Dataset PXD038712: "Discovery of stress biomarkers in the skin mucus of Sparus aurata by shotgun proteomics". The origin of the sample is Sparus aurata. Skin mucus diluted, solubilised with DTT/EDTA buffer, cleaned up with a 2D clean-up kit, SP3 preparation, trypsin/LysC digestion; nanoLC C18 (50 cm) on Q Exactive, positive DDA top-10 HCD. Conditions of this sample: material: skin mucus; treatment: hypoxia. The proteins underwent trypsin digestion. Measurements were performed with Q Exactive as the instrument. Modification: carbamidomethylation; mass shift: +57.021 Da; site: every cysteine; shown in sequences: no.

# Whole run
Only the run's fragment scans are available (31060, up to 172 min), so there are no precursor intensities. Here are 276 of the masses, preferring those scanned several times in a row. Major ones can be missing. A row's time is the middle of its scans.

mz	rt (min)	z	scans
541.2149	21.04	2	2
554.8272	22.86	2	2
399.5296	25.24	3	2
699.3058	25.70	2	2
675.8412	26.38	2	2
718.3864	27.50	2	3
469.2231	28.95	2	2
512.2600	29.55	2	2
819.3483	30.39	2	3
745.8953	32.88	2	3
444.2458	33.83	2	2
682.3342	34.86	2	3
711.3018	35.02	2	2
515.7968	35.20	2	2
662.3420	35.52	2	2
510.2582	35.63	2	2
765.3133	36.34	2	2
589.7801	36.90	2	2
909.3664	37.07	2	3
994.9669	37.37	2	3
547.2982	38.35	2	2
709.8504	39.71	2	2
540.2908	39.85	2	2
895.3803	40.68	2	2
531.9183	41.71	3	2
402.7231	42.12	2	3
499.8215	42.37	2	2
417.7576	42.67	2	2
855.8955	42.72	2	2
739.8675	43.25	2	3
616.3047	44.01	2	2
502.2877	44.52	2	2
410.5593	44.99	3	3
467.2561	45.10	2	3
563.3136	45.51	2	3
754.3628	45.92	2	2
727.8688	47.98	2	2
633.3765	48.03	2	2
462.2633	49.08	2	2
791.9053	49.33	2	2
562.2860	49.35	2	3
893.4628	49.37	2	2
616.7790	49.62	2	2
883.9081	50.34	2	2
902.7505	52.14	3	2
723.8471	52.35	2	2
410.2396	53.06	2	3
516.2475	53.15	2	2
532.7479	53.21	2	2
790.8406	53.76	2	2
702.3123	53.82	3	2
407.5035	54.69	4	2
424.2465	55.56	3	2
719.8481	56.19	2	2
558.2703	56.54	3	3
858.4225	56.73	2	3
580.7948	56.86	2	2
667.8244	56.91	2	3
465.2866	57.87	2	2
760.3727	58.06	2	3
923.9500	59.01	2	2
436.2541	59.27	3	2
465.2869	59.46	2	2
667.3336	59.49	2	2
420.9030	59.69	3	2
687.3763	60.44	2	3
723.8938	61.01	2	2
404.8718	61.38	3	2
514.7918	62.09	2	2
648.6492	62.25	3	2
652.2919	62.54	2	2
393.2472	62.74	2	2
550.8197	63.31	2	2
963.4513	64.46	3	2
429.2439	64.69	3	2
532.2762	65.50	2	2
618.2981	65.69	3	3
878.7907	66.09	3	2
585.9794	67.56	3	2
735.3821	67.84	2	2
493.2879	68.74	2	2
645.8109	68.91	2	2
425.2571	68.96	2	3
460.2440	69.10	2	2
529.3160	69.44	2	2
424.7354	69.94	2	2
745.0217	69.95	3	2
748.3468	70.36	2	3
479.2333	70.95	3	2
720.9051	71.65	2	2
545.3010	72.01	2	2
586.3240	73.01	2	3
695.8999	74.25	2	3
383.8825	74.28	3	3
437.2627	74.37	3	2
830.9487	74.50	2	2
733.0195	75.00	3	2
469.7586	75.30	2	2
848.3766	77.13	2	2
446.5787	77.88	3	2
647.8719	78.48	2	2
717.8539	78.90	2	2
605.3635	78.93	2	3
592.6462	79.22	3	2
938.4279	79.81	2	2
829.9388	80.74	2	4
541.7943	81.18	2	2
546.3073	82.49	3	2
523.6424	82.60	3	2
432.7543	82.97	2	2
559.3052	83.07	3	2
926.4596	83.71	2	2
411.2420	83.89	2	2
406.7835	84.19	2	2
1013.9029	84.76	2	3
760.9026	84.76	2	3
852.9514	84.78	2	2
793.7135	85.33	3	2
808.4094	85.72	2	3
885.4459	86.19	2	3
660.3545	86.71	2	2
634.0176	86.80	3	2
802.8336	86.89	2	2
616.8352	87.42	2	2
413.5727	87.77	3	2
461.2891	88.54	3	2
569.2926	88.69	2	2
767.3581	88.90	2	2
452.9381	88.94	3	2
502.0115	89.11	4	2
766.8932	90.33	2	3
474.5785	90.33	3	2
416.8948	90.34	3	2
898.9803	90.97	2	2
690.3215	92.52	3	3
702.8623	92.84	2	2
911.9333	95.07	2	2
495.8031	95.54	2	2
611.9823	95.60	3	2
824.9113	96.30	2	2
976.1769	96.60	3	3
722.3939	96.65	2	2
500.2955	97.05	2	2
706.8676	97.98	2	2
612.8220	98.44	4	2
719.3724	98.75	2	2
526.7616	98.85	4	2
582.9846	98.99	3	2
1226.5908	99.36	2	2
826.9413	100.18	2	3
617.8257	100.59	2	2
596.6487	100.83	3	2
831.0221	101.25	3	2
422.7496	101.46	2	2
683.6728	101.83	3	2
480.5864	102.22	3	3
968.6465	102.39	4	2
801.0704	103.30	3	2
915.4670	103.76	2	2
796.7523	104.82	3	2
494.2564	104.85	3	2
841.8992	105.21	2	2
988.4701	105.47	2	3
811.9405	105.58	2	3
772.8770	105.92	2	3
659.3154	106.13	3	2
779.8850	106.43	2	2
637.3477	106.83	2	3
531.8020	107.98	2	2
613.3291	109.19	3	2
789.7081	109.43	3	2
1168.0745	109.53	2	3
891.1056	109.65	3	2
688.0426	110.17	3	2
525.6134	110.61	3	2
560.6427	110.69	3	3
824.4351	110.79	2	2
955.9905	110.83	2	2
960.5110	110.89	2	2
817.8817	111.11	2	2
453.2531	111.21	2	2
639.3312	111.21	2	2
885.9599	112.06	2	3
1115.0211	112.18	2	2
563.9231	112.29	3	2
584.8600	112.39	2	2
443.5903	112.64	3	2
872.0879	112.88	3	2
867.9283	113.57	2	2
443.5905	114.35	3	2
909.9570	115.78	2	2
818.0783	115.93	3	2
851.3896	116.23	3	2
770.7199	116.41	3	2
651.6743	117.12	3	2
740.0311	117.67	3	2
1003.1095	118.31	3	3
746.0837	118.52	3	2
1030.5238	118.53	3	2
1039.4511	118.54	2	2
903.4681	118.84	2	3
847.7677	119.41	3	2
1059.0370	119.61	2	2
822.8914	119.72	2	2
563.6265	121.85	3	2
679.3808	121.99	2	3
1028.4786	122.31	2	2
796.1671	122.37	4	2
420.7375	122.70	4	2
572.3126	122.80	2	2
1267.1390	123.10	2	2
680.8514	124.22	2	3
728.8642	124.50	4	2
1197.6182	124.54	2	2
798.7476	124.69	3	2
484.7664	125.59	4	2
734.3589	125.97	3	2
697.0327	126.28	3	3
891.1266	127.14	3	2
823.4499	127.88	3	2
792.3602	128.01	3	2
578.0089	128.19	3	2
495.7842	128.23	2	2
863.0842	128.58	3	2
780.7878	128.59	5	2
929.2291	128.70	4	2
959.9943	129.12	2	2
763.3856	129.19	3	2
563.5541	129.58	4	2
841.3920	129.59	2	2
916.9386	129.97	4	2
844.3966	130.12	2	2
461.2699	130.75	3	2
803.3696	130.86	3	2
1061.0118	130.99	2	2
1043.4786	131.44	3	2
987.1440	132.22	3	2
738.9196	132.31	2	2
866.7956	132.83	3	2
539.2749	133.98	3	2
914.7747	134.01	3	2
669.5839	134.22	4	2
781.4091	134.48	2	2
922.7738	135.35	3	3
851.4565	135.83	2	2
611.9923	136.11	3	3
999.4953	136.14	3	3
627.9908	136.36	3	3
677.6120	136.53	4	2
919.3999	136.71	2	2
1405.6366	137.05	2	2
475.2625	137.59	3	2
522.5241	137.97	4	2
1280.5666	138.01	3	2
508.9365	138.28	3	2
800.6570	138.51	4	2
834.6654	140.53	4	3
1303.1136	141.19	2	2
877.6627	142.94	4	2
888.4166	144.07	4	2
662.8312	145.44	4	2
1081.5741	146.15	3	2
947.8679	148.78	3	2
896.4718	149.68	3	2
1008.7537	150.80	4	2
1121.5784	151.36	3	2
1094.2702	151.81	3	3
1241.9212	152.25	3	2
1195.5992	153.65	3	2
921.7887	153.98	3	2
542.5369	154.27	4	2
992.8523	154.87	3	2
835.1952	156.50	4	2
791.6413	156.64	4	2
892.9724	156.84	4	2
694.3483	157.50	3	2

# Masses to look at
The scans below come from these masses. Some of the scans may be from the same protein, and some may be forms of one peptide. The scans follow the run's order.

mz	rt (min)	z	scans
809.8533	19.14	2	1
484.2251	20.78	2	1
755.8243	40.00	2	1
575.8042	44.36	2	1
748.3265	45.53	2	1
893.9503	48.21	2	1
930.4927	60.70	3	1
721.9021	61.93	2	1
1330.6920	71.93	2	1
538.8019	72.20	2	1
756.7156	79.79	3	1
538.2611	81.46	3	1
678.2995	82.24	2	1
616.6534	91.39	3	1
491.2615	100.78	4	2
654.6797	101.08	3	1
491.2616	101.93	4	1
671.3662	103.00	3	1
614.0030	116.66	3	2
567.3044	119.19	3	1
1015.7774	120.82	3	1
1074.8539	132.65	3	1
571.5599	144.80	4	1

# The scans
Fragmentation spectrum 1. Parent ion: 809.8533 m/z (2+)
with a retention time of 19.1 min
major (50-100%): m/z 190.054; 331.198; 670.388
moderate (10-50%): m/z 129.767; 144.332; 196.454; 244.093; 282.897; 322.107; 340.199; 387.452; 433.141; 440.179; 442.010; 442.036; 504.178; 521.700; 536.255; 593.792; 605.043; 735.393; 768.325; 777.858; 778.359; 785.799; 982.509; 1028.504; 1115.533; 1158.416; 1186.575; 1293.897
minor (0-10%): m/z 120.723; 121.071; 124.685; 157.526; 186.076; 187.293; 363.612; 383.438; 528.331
Candidate peptides:
1. [+42.0106]-M[+15.9949]DQASGGEDPNKPSK, 90%
Source protein: Diaphanous related formin 2 (DIAPH2, A0A671XBV4)
Explained peaks: 331.198 y3 | 670.388 y6 | 1028.504 y10 | 1115.533 y11 | 1186.575 y12 | 593.792 y12 2+ | 190.054 b1 | 433.141 b3 | 504.178 b4 | 440.179 b4-CH4SO | 777.858 p-CH4SO 2+ | 244.093 DQ internal | 340.199 PNK internal | 778.359 p-CH4SO 2+ M+1

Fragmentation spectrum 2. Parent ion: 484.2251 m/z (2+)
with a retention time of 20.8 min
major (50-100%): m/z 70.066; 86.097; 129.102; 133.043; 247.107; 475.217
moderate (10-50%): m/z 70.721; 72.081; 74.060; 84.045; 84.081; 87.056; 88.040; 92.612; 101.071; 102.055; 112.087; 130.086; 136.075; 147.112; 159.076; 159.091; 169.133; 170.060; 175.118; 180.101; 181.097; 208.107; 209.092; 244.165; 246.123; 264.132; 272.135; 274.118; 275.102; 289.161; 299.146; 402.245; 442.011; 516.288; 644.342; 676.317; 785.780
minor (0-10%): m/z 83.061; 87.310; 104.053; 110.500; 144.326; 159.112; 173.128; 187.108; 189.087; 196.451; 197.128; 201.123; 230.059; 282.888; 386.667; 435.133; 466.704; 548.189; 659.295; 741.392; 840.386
Candidate peptides:
1. QYCNINR, 99%
Source protein: Zgc:136872 (LOC115565930, A0A671WTC6)
Explained peaks: 175.118 y1 | 289.161 y2 | 402.245 y3 | 516.288 y4 | 676.317 y5 | 272.135 y2-NH3 | 659.295 y5-NH3 | 274.118 b2-H2O | 275.102 b2-NH3 | 435.133 b3-NH3 | 548.189 b4-H2O | 101.071 a1 | 264.132 a2 | 475.217 p-H2O 2+ | 84.045 imm. Q-NH3 | 86.097 imm. L/I | 87.056 imm. N | 112.087 imm. R-NH3 | 133.043 imm. C(cam) | 136.075 imm. Y

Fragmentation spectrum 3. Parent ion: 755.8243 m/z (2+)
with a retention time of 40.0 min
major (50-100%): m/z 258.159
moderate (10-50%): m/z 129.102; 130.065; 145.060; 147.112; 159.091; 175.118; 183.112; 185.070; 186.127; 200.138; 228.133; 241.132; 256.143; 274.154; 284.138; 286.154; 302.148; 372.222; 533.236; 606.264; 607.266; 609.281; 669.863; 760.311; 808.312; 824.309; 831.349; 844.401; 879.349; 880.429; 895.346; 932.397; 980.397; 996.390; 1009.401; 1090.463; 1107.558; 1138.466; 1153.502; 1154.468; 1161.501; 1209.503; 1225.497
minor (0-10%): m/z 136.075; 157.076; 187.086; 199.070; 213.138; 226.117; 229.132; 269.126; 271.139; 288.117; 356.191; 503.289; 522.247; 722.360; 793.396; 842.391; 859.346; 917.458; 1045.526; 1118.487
Candidate peptides:
1. WVAGTTAGGCM[+15.9949]NNR, 90%
Source protein: Zgc:136872 (LOC115565930, A0A671WTC6)
Explained peaks: 175.118 y1 | 824.309 y7 | 895.346 y8 | 996.390 y9 | 1154.468 y11 | 1225.497 y12 | 286.154 b2 | 760.311 y7-CH4SO | 831.349 y8-CH4SO | 932.397 y9-CH4SO | 1090.463 y11-CH4SO | 1161.501 y12-CH4SO | 258.159 a2 | 228.133 VAG internal | 159.091 imm. W

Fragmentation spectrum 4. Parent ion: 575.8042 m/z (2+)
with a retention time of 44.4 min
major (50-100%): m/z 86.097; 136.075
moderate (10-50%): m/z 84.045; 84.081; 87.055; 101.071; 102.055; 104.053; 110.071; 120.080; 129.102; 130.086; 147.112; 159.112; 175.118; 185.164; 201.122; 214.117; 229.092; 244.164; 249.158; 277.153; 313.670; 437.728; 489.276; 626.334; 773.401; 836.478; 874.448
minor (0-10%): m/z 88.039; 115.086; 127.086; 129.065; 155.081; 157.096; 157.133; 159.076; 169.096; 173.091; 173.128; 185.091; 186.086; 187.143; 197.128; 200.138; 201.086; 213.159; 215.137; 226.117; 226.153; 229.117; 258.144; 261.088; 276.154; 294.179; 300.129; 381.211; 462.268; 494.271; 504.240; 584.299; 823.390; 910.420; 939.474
Candidate peptides:
1. YLTFHNTVR, 99%
Source protein: Acyl-CoA thioesterase 9, tandem duplicate 1 (ACOT9, A0A671XFC5)
Explained peaks: 175.118 y1 | 489.276 y4 | 626.334 y5 | 313.670 y5 2+ | 773.401 y6 | 874.448 y7 | 437.728 y7 2+ | 494.271 y8 2+ | 277.153 b2 | 249.158 a2 | 173.128 TV-CO internal | 187.143 LT-CO internal | 197.128 LT-H2O internal | 201.122 TV internal | 215.137 LT internal | 86.097 imm. L/I | 87.055 imm. N | 110.071 imm. H | 120.080 imm. F | 136.075 imm. Y

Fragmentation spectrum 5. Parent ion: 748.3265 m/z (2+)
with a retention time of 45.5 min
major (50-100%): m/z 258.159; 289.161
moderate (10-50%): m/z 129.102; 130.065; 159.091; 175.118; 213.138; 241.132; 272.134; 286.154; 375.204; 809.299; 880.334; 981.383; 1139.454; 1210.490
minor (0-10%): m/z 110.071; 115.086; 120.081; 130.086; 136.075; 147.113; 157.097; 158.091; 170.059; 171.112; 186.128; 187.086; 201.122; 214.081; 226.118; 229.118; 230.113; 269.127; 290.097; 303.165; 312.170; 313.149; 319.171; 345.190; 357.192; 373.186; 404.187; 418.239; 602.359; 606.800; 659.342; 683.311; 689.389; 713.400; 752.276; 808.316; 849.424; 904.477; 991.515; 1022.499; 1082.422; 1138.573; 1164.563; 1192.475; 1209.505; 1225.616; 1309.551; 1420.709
Relative to scan 3, the neutral mass is about 15.00 Da lighter. Recurring here: that scan's b2 and y1. Shifted by that mass: that scan's y7 to 809.299, y8 to 880.334, y9 to 981.383, y11 to 1139.454, y12 to 1210.490.
Candidate peptides:
1. WVAGTTAGGCMN[+0.9840]NR, 99%
Source protein: Zgc:136872 (LOC115565930, A0A671WTC6)
Explained peaks: 175.118 y1 | 289.161 y2 | 404.187 y3 | 752.276 y6 | 809.299 y7 | 880.334 y8 | 981.383 y9 | 1082.422 y10 | 1139.454 y11 | 1210.490 y12 | 1309.551 y13 | 286.154 b2 | 357.192 b3 | 158.091 y1-NH3 | 272.134 y2-NH3 | 1192.475 y12-H2O | 258.159 a2 | 171.112 VA internal | 230.113 AGT internal | 159.091 imm. W

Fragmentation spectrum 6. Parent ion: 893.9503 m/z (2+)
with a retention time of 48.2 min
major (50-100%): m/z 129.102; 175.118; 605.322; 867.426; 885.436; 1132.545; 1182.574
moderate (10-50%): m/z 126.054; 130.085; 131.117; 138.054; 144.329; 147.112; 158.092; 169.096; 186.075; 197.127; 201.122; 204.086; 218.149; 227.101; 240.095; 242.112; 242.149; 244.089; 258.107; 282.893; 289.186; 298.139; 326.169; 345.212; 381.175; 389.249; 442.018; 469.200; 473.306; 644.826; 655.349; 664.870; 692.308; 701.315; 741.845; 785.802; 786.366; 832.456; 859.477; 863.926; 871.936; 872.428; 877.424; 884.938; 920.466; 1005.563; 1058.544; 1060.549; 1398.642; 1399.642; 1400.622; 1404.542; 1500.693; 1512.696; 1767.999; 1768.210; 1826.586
Candidate peptides:
1. LQQERPDLSDSELTR, 99%
Source protein: Upstream binding transcription factor (ubtf, A0A671YQW0)
Explained peaks: 175.118 y1 | 389.249 y3 | 605.322 y5 | 920.466 y8 | 1132.545 y10 | 644.826 y11 2+ | 242.149 b2 | 655.349 b5 | 867.426 b7 | 1182.574 b10 | 1398.642 b12 | 158.092 y1-NH3 | 884.938 p-H2O 2+ | 885.436 p-NH3 2+ | 326.169 PDL internal | 1399.642 b12 M+1

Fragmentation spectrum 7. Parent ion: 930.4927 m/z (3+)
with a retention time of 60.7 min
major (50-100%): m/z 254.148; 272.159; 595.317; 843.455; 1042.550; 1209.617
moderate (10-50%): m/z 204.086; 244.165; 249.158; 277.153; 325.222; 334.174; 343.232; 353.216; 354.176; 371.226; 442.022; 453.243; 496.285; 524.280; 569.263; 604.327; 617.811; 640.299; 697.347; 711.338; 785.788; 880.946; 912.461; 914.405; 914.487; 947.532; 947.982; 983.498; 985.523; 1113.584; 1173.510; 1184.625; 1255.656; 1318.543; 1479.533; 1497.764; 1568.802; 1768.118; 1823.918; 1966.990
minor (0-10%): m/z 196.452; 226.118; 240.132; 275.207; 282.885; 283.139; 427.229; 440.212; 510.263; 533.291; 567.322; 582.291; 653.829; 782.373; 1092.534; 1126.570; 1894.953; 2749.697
Candidate peptides:
1. LASVPAGGAVAAPSAAGGGAAAAGAAPAAAEEKK selected as M+1, 99%
Source protein: Large ribosomal subunit protein P2 (RPLP2, A0A671YV01)
Explained peaks: 275.207 y2 | 533.291 y4 | 604.327 y5 | 843.455 y8 | 914.487 y9 | 985.523 y10 | 1042.550 y11 | 1113.584 y12 | 1184.625 y13 | 1255.656 y14 | 1497.764 y18 | 1568.802 y19 | 1823.918 y22 | 912.461 y22 2+ | 1894.953 y23 | 947.982 y23 2+ | 983.498 y24 2+ | 1209.617 y30 2+ | 272.159 b3 | 371.226 b4 | 254.148 b3-H2O | 353.216 b4-H2O | 947.532 b12-H2O | 244.165 a3 | 343.232 a4 | 226.118 PAG internal | 240.132 AAP internal | 283.139 PAGG internal | 354.176 PAGGA internal | 440.212 PAAAE internal | 453.243 PAGGAV internal

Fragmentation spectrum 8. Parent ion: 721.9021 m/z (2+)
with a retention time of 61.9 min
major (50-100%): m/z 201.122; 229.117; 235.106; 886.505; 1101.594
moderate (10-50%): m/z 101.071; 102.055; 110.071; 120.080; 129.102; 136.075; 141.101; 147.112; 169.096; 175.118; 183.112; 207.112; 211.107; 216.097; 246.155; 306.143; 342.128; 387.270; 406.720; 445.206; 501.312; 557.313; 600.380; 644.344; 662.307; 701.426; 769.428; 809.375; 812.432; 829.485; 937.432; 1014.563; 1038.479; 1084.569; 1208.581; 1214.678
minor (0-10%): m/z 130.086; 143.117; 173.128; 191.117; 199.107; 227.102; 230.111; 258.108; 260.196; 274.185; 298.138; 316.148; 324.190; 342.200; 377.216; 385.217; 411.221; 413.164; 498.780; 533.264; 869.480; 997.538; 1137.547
Candidate peptides:
1. EVISQGQTVNLVR, 99%
Source protein: a variant or close relative of Zgc:136872 (LOC115565930, A0A671WTC6)
Explained peaks: 175.118 y1 | 274.185 y2 | 387.270 y3 | 501.312 y4 | 600.380 y5 | 701.426 y6 | 829.485 y7 | 886.505 y8 | 1014.563 y9 | 1101.594 y10 | 1214.678 y11 | 229.117 b2 | 342.200 b3 | 869.480 y8-NH3 | 997.538 y9-NH3 | 498.780 y9-H2O 2+ | 1084.569 y10-NH3 | 211.107 b2-H2O | 324.190 b3-H2O | 411.221 b4-H2O | 102.055 a1 | 201.122 a2 | 216.097 SQ internal | 230.111 QT internal | 101.071 imm. Q

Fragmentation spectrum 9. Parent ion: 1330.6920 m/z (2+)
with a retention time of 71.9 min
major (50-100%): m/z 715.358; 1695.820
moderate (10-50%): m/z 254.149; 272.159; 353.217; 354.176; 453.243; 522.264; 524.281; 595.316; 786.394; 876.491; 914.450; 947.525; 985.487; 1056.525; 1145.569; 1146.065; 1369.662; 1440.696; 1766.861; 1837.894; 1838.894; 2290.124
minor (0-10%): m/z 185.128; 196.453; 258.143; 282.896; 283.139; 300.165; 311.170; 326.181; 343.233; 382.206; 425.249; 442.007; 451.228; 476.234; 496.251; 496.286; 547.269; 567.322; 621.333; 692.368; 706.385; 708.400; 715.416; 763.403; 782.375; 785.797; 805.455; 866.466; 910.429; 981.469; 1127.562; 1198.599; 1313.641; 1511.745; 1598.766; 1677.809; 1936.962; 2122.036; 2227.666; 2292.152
Candidate peptides:
1. LASVPAGGAVAAPSAAGGGAAAAGAAPAAAEEK, 99%
Source protein: Large ribosomal subunit protein P2 (RPLP2, A0A671YV01)
Explained peaks: 476.234 y4 | 547.269 y5 | 715.358 y7 | 786.394 y8 | 914.450 y10 | 985.487 y11 | 1056.525 y12 | 1127.562 y13 | 1198.599 y14 | 1369.662 y17 | 1440.696 y18 | 1511.745 y19 | 1598.766 y20 | 1695.820 y21 | 1766.861 y22 | 1837.894 y23 | 1936.962 y24 | 2122.036 y27 | 2290.124 y29 | 1145.569 y29 2+ | 185.128 b2 | 272.159 b3 | 258.143 y2-H2O | 1677.809 y21-H2O | 254.149 b3-H2O | 353.217 b4-H2O | 706.385 b9-H2O | 805.455 b10-H2O | 876.491 b11-H2O | 947.525 b12-H2O | 283.139 PAGG internal | 311.170 AAPA internal | 354.176 PAGGA internal | 453.243 PAGGAV internal | 1146.065 y29 2+ M+1 | 1838.894 y23 M+1

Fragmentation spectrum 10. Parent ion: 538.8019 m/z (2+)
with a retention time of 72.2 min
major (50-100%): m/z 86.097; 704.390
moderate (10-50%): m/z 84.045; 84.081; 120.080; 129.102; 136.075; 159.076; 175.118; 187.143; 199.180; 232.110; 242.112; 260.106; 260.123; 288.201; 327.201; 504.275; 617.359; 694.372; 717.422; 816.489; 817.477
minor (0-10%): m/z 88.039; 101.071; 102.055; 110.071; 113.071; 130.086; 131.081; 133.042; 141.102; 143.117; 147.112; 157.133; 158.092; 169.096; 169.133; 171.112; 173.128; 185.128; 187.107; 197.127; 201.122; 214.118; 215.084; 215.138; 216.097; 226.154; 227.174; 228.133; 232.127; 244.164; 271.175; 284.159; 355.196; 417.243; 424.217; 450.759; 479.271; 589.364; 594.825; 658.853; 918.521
Candidate peptides:
1. TGTLSLSELR, 99%
Source protein: Zgc:136872 (LOC115565930, A0A671WTC6)
Explained peaks: 175.118 y1 | 288.201 y2 | 417.243 y3 | 504.275 y4 | 617.359 y5 | 704.390 y6 | 817.477 y7 | 918.521 y8 | 159.076 b2 | 260.123 b3 | 158.092 y1-NH3 | 271.175 y2-NH3 | 450.759 y8-H2O 2+ | 479.271 y9-H2O 2+ | 242.112 b3-H2O | 355.196 b4-H2O | 131.081 a2 | 232.127 a3 | 173.128 LS-CO internal | 187.143 TL-CO internal | 197.127 TL-H2O internal | 201.122 LS internal | 215.138 TL internal | 84.045 imm. E-H2O | 86.097 imm. L/I | 102.055 imm. E

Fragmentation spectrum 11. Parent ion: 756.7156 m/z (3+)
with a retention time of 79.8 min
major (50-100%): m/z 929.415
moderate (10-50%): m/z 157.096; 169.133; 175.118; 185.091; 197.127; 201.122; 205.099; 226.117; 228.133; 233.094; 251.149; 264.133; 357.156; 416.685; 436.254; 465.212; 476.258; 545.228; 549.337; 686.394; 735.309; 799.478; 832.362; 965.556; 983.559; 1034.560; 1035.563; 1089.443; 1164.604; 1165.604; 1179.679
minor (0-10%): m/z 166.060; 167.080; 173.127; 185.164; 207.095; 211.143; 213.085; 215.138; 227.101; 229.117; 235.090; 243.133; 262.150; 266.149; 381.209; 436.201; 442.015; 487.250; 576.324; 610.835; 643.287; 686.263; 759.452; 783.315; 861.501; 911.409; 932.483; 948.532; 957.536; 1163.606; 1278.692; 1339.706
Candidate peptides:
1. LHPQPLLPSPVCPPPSDSSDK, 99%
Source protein: Zinc finger CCCH-type containing 13 (ZC3H13, A0A671WEP1)
Explained peaks: 436.201 y4 | 735.309 y7 | 832.362 y8 | 416.685 y8 2+ | 929.415 y9 | 465.212 y9 2+ | 1089.443 y10 | 545.228 y10 2+ | 643.287 y12 2+ | 251.149 b2 | 476.258 b4 | 686.394 b6 | 799.478 b7 | 983.559 b9 | 1179.679 b11 | 1339.706 b12 | 911.409 y9-H2O | 965.556 b9-H2O | 157.096 PS-CO internal | 167.080 PS-H2O internal | 169.133 PV-CO internal | 185.091 PS internal | 197.127 PV internal | 211.143 PL internal | 226.117 PQ internal | 357.156 PVC internal | 381.209 PSPV internal | 436.254 PQPL internal | 549.337 PQPLL internal

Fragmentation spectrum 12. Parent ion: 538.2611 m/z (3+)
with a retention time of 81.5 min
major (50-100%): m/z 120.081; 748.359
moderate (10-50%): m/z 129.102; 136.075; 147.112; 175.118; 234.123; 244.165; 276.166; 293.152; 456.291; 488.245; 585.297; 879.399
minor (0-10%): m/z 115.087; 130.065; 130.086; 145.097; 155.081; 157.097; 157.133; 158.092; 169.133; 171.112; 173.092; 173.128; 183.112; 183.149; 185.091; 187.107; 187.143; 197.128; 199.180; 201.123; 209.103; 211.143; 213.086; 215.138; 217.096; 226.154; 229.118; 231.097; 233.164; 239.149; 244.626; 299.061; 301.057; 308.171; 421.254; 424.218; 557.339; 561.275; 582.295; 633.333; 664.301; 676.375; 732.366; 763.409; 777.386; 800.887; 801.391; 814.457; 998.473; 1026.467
Candidate peptides:
1. VRYVDDMFPPDTR selected as M+2, 99%
Source protein: Zgc:136872 (LOC115565930, A0A671WTC6)
Explained peaks: 175.118 y1 | 276.166 y2 | 488.245 y4 | 244.626 y4 2+ | 585.297 y5 | 293.152 y5 2+ | 732.366 y6 | 633.333 b5 | 748.359 b6 | 879.399 b7 | 1026.467 b8 | 158.092 y1-NH3 | 239.149 b2-NH3 | 120.081 b2-NH3 2+ | 998.473 a8 | 185.091 PD-CO internal | 213.086 PD internal | 136.075 imm. Y

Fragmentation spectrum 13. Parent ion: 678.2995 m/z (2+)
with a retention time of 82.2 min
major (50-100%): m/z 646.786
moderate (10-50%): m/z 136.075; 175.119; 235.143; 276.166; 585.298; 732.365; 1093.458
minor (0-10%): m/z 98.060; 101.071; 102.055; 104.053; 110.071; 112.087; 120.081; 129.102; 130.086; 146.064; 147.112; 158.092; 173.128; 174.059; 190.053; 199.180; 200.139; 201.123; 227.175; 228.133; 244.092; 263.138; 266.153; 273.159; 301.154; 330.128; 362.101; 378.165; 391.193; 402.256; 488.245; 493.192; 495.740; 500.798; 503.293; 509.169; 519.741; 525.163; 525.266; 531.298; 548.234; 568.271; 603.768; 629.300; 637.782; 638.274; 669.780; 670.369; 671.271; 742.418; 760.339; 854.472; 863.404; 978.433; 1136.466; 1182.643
Candidate peptides:
1. YVDDMFPPDTR, 99%
Source protein: Zgc:136872 (LOC115565930, A0A671WTC6)
Explained peaks: 175.119 y1 | 276.166 y2 | 391.193 y3 | 488.245 y4 | 585.298 y5 | 732.365 y6 | 863.404 y7 | 978.433 y8 | 1093.458 y9 | 263.138 b2 | 378.165 b3 | 493.192 b4 | 158.092 y1-NH3 | 568.271 y5-NH3 | 235.143 a2 | 669.780 p-NH3 2+ | 330.128 VDD internal | 362.101 DDM internal | 509.169 DDMF internal | 104.053 imm. M | 112.087 imm. R-NH3 | 120.081 imm. F | 136.075 imm. Y

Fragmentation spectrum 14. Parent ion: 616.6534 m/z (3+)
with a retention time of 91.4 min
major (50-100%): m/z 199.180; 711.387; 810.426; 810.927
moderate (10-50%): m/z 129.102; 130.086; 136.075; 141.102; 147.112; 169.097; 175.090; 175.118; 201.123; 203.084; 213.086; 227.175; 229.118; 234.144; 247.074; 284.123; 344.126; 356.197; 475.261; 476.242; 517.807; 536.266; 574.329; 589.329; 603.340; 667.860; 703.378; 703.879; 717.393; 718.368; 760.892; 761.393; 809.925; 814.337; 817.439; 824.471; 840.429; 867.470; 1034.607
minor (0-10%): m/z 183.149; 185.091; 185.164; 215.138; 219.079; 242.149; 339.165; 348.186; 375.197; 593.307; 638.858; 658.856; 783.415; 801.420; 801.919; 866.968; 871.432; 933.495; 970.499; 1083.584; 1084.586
Candidate peptides:
1. APDMVEGNPLLHVSNVR, 99%
Source protein: Acyl-CoA thioesterase 9, tandem duplicate 1 (ACOT9, A0A671XFC5)
Explained peaks: 175.118 y1 | 475.261 y4 | 574.329 y5 | 711.387 y6 | 356.197 y6 2+ | 824.471 y7 | 1034.607 y9 | 517.807 y9 2+ | 603.340 y11 2+ | 667.860 y12 2+ | 717.393 y13 2+ | 840.429 y15 2+ | 169.097 b2 | 284.123 b3 | 814.337 b8 | 658.856 y12-H2O 2+ | 141.102 a2 | 344.126 PDM internal

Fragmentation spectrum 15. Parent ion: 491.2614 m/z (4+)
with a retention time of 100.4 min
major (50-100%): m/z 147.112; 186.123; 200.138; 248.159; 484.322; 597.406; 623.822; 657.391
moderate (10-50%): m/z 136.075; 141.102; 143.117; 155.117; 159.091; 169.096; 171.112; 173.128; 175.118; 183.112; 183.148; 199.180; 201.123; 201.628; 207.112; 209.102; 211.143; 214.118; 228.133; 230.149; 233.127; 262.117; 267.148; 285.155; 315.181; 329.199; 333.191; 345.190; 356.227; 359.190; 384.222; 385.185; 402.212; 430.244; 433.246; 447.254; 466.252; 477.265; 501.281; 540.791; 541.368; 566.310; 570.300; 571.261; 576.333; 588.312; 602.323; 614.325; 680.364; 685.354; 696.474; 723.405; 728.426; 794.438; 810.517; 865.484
Candidate peptides:
1. GKFPASFFNTHAPIAQTK, 99%
Source protein: Zgc:136872 (LOC115565930, A0A671WTC6)
Explained peaks: 147.112 y1 | 248.159 y2 | 447.254 y4 | 657.391 y6 | 329.199 y6 2+ | 728.426 y7 | 865.484 y8 | 433.246 y8 2+ | 540.791 y10 2+ | 614.325 y11 2+ | 186.123 b2 | 333.191 b3 | 430.244 b4 | 501.281 b5 | 588.312 b6 | 230.149 y2-H2O | 359.190 y3-NH3 | 169.096 b2-NH3 | 315.181 b3-H2O | 207.112 b4-NH3 2+ | 570.300 b6-H2O

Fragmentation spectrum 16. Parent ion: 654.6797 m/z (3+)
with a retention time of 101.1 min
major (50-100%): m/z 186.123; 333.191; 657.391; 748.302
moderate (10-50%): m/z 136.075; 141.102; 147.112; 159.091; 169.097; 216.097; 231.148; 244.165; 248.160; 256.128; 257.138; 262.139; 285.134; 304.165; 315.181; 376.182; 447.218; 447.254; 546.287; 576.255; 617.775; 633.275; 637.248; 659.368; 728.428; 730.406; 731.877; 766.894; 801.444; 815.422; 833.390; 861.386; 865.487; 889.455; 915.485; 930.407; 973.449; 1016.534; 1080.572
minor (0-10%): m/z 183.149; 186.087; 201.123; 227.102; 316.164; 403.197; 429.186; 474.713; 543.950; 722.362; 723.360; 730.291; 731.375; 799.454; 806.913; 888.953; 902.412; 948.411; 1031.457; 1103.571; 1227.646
Same neutral mass as scan 15, in a different charge state. The peaks in common include that scan's b2, b3, y1, y2, y4, y6, y7 and y8.
Candidate peptides:
1. GKFPASFFNTHAPIAQTK, 99%
Source protein: Zgc:136872 (LOC115565930, A0A671WTC6)
Explained peaks: 147.112 y1 | 248.160 y2 | 447.254 y4 | 657.391 y6 | 728.428 y7 | 865.487 y8 | 1080.572 y10 | 1227.646 y11 | 731.375 y13 2+ | 766.894 y14 2+ | 815.422 y15 2+ | 543.950 y15 3+ | 888.953 y16 2+ | 186.123 b2 | 333.191 b3 | 806.913 y15-NH3 2+ | 169.097 b2-NH3 | 315.181 b3-H2O | 316.164 b3-NH3 | 256.128 PAS internal | 403.197 FPAS internal | 731.877 y13 2+ M+1 | 889.455 y16 2+ M+1
Probable co-eluting peptide: HFSGFGDISTNAAIVANDK [z=3] - 262.139 y2 | 285.134 b2 | 376.182 y3 | 429.186 b4 | 447.218 y4 | 546.287 y5 | 576.255 b5 | 633.275 b6 | 659.368 y6 | 730.406 y7 | 748.302 b7 | 801.444 y8 | 861.386 b8 | 915.485 y9 | 1016.534 y10 | 1103.571 y11

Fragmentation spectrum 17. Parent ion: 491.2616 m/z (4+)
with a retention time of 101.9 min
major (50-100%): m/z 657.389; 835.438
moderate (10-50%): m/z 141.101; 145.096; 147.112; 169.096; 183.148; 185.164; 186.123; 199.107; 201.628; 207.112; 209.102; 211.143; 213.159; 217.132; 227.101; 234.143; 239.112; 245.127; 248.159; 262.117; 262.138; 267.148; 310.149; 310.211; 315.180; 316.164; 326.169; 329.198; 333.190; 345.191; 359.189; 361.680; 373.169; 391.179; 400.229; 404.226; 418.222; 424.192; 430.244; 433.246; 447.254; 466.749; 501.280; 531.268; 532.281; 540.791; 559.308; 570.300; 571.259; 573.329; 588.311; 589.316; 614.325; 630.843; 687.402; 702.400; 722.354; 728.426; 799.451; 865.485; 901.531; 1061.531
The same neutral mass as scan 16, at another charge. Shared peaks include that scan's b2, b3, y1, y2, y4, y6, y7 and y8.
Candidate peptides:
1. GKFPASFFNTHAPIAQTK, 99%
Source protein: Zgc:136872 (LOC115565930, A0A671WTC6)
Explained peaks: 147.112 y1 | 248.159 y2 | 447.254 y4 | 657.389 y6 | 329.198 y6 2+ | 728.426 y7 | 865.485 y8 | 433.246 y8 2+ | 540.791 y10 2+ | 614.325 y11 2+ | 186.123 b2 | 333.190 b3 | 430.244 b4 | 501.280 b5 | 588.311 b6 | 359.189 y3-NH3 | 532.281 y10-NH3 2+ | 169.096 b2-NH3 | 315.180 b3-H2O | 316.164 b3-NH3 | 207.112 b4-NH3 2+ | 570.300 b6-H2O | 183.148 PI-CO internal | 209.102 HA internal | 211.143 PI internal | 217.132 FP-CO internal | 239.112 TH internal | 245.127 FP internal | 262.117 FN internal | 310.149 THA internal | 424.192 NTHA internal

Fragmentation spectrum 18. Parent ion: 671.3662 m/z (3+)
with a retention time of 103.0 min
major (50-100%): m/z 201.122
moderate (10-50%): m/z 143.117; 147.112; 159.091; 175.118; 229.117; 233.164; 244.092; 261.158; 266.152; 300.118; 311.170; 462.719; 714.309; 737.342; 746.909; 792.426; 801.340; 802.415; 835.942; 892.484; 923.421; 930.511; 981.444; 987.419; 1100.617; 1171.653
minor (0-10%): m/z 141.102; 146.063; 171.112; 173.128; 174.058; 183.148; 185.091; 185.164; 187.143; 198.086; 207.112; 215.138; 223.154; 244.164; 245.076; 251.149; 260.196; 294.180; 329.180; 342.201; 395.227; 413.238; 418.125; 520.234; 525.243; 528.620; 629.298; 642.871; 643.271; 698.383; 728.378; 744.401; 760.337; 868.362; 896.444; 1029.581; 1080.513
Candidate peptides:
1. DILSPSDLAAVKWERPSK, 99%
Source protein: Zgc:136872 (LOC115565930, A0A671WTC6)
Explained peaks: 147.112 y1 | 802.415 y6 | 930.511 y7 | 1029.581 y8 | 1100.617 y9 | 1171.653 y10 | 642.871 y11 2+ | 792.426 y14 2+ | 835.942 y15 2+ | 892.484 y16 2+ | 229.117 b2 | 342.201 b3 | 201.122 a2 | 143.117 AV-CO internal | 171.112 AV internal | 185.091 SP internal | 300.118 PSD internal | 159.091 imm. W

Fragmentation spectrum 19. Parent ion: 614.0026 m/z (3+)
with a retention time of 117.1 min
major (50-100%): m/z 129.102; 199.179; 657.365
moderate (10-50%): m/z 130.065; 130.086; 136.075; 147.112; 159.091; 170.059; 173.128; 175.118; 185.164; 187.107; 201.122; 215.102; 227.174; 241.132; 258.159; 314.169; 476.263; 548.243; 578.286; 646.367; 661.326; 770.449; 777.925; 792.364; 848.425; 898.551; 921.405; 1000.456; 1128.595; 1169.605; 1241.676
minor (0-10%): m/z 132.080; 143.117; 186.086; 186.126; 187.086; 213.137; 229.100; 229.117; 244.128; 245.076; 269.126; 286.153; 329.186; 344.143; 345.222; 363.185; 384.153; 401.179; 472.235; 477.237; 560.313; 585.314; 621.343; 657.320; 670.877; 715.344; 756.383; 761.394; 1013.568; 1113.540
Candidate peptides:
1. WVDVVIDDKLPTINGR, 99%
Source protein: Zgc:136872 (LOC115565930, A0A671WTC6)
Explained peaks: 175.118 y1 | 560.313 y5 | 657.365 y6 | 329.186 y6 2+ | 770.449 y7 | 1013.568 y9 | 1128.595 y10 | 1241.676 y11 | 621.343 y11 2+ | 670.877 y12 2+ | 777.925 y14 2+ | 286.153 b2 | 401.179 b3 | 258.159 a2 | 314.169 VDV internal | 344.143 IDD internal | 472.235 IDDK internal | 159.091 imm. W

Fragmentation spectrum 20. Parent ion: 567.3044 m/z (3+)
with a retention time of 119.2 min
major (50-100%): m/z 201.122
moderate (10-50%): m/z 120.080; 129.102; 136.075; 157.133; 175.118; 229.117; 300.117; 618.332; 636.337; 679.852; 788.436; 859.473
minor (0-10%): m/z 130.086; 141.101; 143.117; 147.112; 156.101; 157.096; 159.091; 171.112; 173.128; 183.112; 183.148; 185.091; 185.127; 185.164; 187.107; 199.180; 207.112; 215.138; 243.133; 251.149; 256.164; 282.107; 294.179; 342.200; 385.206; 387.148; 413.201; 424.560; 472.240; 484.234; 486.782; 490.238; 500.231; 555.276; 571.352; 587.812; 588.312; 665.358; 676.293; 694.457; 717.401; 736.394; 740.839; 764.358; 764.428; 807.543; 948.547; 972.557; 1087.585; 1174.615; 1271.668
Against scan 18, the neutral mass is about 312.19 Da lighter. Shared peaks include that scan's b2 and b3. Shifted by that mass: scan 18's y6 to 490.238 (y3 here), y7 to 618.332 (y4 here), y8 to 717.401 (y5 here), y9 to 788.436 (y6 here), y10 to 859.473 (y7 here).
Candidate peptides:
1. DILSPSDLAAVKWER, 99%
Source protein: Zgc:136872 (LOC115565930, A0A671WTC6)
Explained peaks: 175.118 y1 | 490.238 y3 | 618.332 y4 | 717.401 y5 | 788.436 y6 | 859.473 y7 | 972.557 y8 | 486.782 y8 2+ | 1087.585 y9 | 1174.615 y10 | 587.812 y10 2+ | 1271.668 y11 | 636.337 y11 2+ | 679.852 y12 2+ | 736.394 y13 2+ | 229.117 b2 | 342.200 b3 | 201.122 a2 | 143.117 AV-CO internal | 157.096 SP-CO internal | 157.133 LA-CO internal | 171.112 AV internal | 185.091 SP internal | 185.127 LA internal | 256.164 LAA internal | 282.107 PSD-H2O internal | 300.117 PSD internal | 385.206 LSPS internal | 387.148 SPSD internal | 413.201 PSDL internal | 484.234 PSDLA internal | 555.276 PSDLAA internal | 159.091 imm. W | 588.312 y10 2+ M+1

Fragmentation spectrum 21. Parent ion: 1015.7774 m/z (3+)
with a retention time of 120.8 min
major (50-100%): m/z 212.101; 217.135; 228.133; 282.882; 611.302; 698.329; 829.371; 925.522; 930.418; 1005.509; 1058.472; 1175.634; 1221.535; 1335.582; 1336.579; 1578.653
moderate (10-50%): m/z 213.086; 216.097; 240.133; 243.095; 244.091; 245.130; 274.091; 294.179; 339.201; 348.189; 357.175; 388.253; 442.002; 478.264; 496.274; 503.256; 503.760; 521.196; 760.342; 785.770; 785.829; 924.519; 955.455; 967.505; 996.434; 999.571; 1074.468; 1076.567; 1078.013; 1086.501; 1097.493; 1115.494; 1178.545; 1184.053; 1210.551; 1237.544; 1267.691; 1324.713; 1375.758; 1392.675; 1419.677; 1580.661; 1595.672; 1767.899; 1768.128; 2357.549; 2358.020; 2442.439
Candidate peptides: no confident match

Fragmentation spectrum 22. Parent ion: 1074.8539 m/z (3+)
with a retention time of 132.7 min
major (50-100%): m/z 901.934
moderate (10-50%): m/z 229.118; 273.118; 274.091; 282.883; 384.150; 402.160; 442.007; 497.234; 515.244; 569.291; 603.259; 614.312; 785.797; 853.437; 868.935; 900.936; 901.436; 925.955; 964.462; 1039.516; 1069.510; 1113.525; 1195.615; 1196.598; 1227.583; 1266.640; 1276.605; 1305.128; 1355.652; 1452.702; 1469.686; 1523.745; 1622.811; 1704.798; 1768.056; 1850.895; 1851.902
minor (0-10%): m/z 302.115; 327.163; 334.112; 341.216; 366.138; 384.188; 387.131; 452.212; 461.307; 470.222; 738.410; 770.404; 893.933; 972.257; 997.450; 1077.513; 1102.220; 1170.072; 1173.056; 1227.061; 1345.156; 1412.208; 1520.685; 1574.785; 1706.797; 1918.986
Candidate peptides:
1. ESGQLVGVDLSTGEPMVAGEAGVWDNYSVKK, 99%
Source protein: Chaperonin containing TCP1, subunit 6A (zeta 1) (CCT6B, A0A671X5C7)
Explained peaks: 461.307 y4 | 738.410 y6 | 853.437 y7 | 1039.516 y8 | 1195.615 y10 | 1266.640 y11 | 1452.702 y13 | 1523.745 y14 | 1622.811 y15 | 1850.895 y17 | 925.955 y17 2+ | 1069.510 y20 2+ | 1276.605 y24 2+ | 1305.128 y25 2+ | 402.160 b4 | 515.244 b5 | 614.312 b6 | 770.404 b8 | 384.150 b4-H2O | 497.234 b5-H2O | 229.118 DL internal | 273.118 SGQ internal | 302.115 WD internal | 341.216 QLV internal | 1851.902 y17 M+1

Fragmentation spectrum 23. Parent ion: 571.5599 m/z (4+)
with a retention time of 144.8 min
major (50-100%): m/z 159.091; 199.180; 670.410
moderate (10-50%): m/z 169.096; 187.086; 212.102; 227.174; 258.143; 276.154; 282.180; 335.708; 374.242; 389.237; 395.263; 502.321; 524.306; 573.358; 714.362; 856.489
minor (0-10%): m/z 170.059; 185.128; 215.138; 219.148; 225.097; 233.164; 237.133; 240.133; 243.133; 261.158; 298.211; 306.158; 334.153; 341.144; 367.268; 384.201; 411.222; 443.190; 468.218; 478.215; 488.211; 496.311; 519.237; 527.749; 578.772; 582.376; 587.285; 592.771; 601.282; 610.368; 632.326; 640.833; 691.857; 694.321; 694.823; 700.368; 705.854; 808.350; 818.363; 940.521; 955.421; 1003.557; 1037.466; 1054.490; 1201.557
Candidate peptides:
1. LIFVHSKDPNEFWPALLEK, 99%
Source protein: Zgc:136872 (LOC115565930, A0A671WTC6)
Explained peaks: 276.154 y2 | 389.237 y3 | 502.321 y4 | 573.358 y5 | 670.410 y6 | 335.708 y6 2+ | 856.489 y7 | 1003.557 y8 | 227.174 b2 | 374.242 b3 | 610.368 b5 | 940.521 b8 | 640.833 b11 2+ | 714.362 b12 2+ | 632.326 b16 3+ | 258.143 y2-H2O | 705.854 b12-NH3 2+ | 199.180 a2 | 582.376 a5 | 169.096 PA internal | 185.128 AL internal | 212.102 PN internal | 215.138 LE-CO internal | 225.097 HS internal | 233.164 IF-CO internal | 237.133 VH internal | 243.133 LE internal | 261.158 IF internal | 282.180 PAL internal | 298.211 ALL internal | 306.158 FW-CO internal | 334.153 FW internal | 341.144 PNE internal | 384.201 FVH internal | 395.263 PALL internal | 468.218 HSKD internal | 488.211 PNEF internal | 524.306 PALLE internal | 159.091 imm. W

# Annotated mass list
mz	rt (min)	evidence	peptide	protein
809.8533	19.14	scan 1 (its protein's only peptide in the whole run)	[+42.0106]-M[+15.9949]DQASGGEDPNKPSK	DIAPH2 (rests on one peptide)
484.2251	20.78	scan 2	QYCNINR	Zgc:136872 (A0A671WTC6)
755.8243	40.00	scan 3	WVAGTTAGGCM[+15.9949]NNR	Zgc:136872 (A0A671WTC6)
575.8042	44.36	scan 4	YLTFHNTVR	ACOT9
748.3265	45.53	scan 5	WVAGTTAGGCMN[+0.9840]NR	Zgc:136872 (A0A671WTC6)
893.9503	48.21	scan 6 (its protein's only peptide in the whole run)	LQQERPDLSDSELTR	ubtf (rests on one peptide)
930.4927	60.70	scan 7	LASVPAGGAVAAPSAAGGGAAAAGAAPAAAEEKK selected as M+1	RPLP2
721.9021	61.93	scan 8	EVISQGQTVNLVR	a variant or close relative of Zgc:136872 (A0A671WTC6)
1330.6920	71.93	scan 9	LASVPAGGAVAAPSAAGGGAAAAGAAPAAAEEK	RPLP2
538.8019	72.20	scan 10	TGTLSLSELR	Zgc:136872 (A0A671WTC6)
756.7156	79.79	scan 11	LHPQPLLPSPVCPPPSDSSDK	ZC3H13
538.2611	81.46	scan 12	VRYVDDMFPPDTR selected as M+2	Zgc:136872 (A0A671WTC6)
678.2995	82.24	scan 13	YVDDMFPPDTR	Zgc:136872 (A0A671WTC6)
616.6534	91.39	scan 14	APDMVEGNPLLHVSNVR	ACOT9
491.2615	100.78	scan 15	GKFPASFFNTHAPIAQTK	Zgc:136872 (A0A671WTC6)
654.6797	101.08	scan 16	GKFPASFFNTHAPIAQTK	Zgc:136872 (A0A671WTC6)
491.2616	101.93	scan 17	GKFPASFFNTHAPIAQTK	Zgc:136872 (A0A671WTC6)
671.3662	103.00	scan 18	DILSPSDLAAVKWERPSK	Zgc:136872 (A0A671WTC6)
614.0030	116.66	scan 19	WVDVVIDDKLPTINGR	Zgc:136872 (A0A671WTC6)
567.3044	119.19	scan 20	DILSPSDLAAVKWER	Zgc:136872 (A0A671WTC6)
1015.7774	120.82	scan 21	unknown	-
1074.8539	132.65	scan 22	ESGQLVGVDLSTGEPMVAGEAGVWDNYSVKK	CCT6B
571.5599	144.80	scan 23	LIFVHSKDPNEFWPALLEK	Zgc:136872 (A0A671WTC6)

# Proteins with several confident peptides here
- Scans 2, 3, 5, 8, 10, 12, 13, 15, 16, 17, 18, 19, 20 and 23: 11 peptides of Zgc:136872 (LOC115565930, A0A671WTC6) or of its close relatives.
- Scans 4 and 14: 2 peptides of Acyl-CoA thioesterase 9, tandem duplicate 1 (ACOT9, A0A671XFC5). These scans cover residues 31-47 and 110-118 of its 434 residues.
- Scans 7 and 9: 2 peptides of Large ribosomal subunit protein P2 (RPLP2, A0A671YV01). These scans cover residues 62-95 of its 115 residues.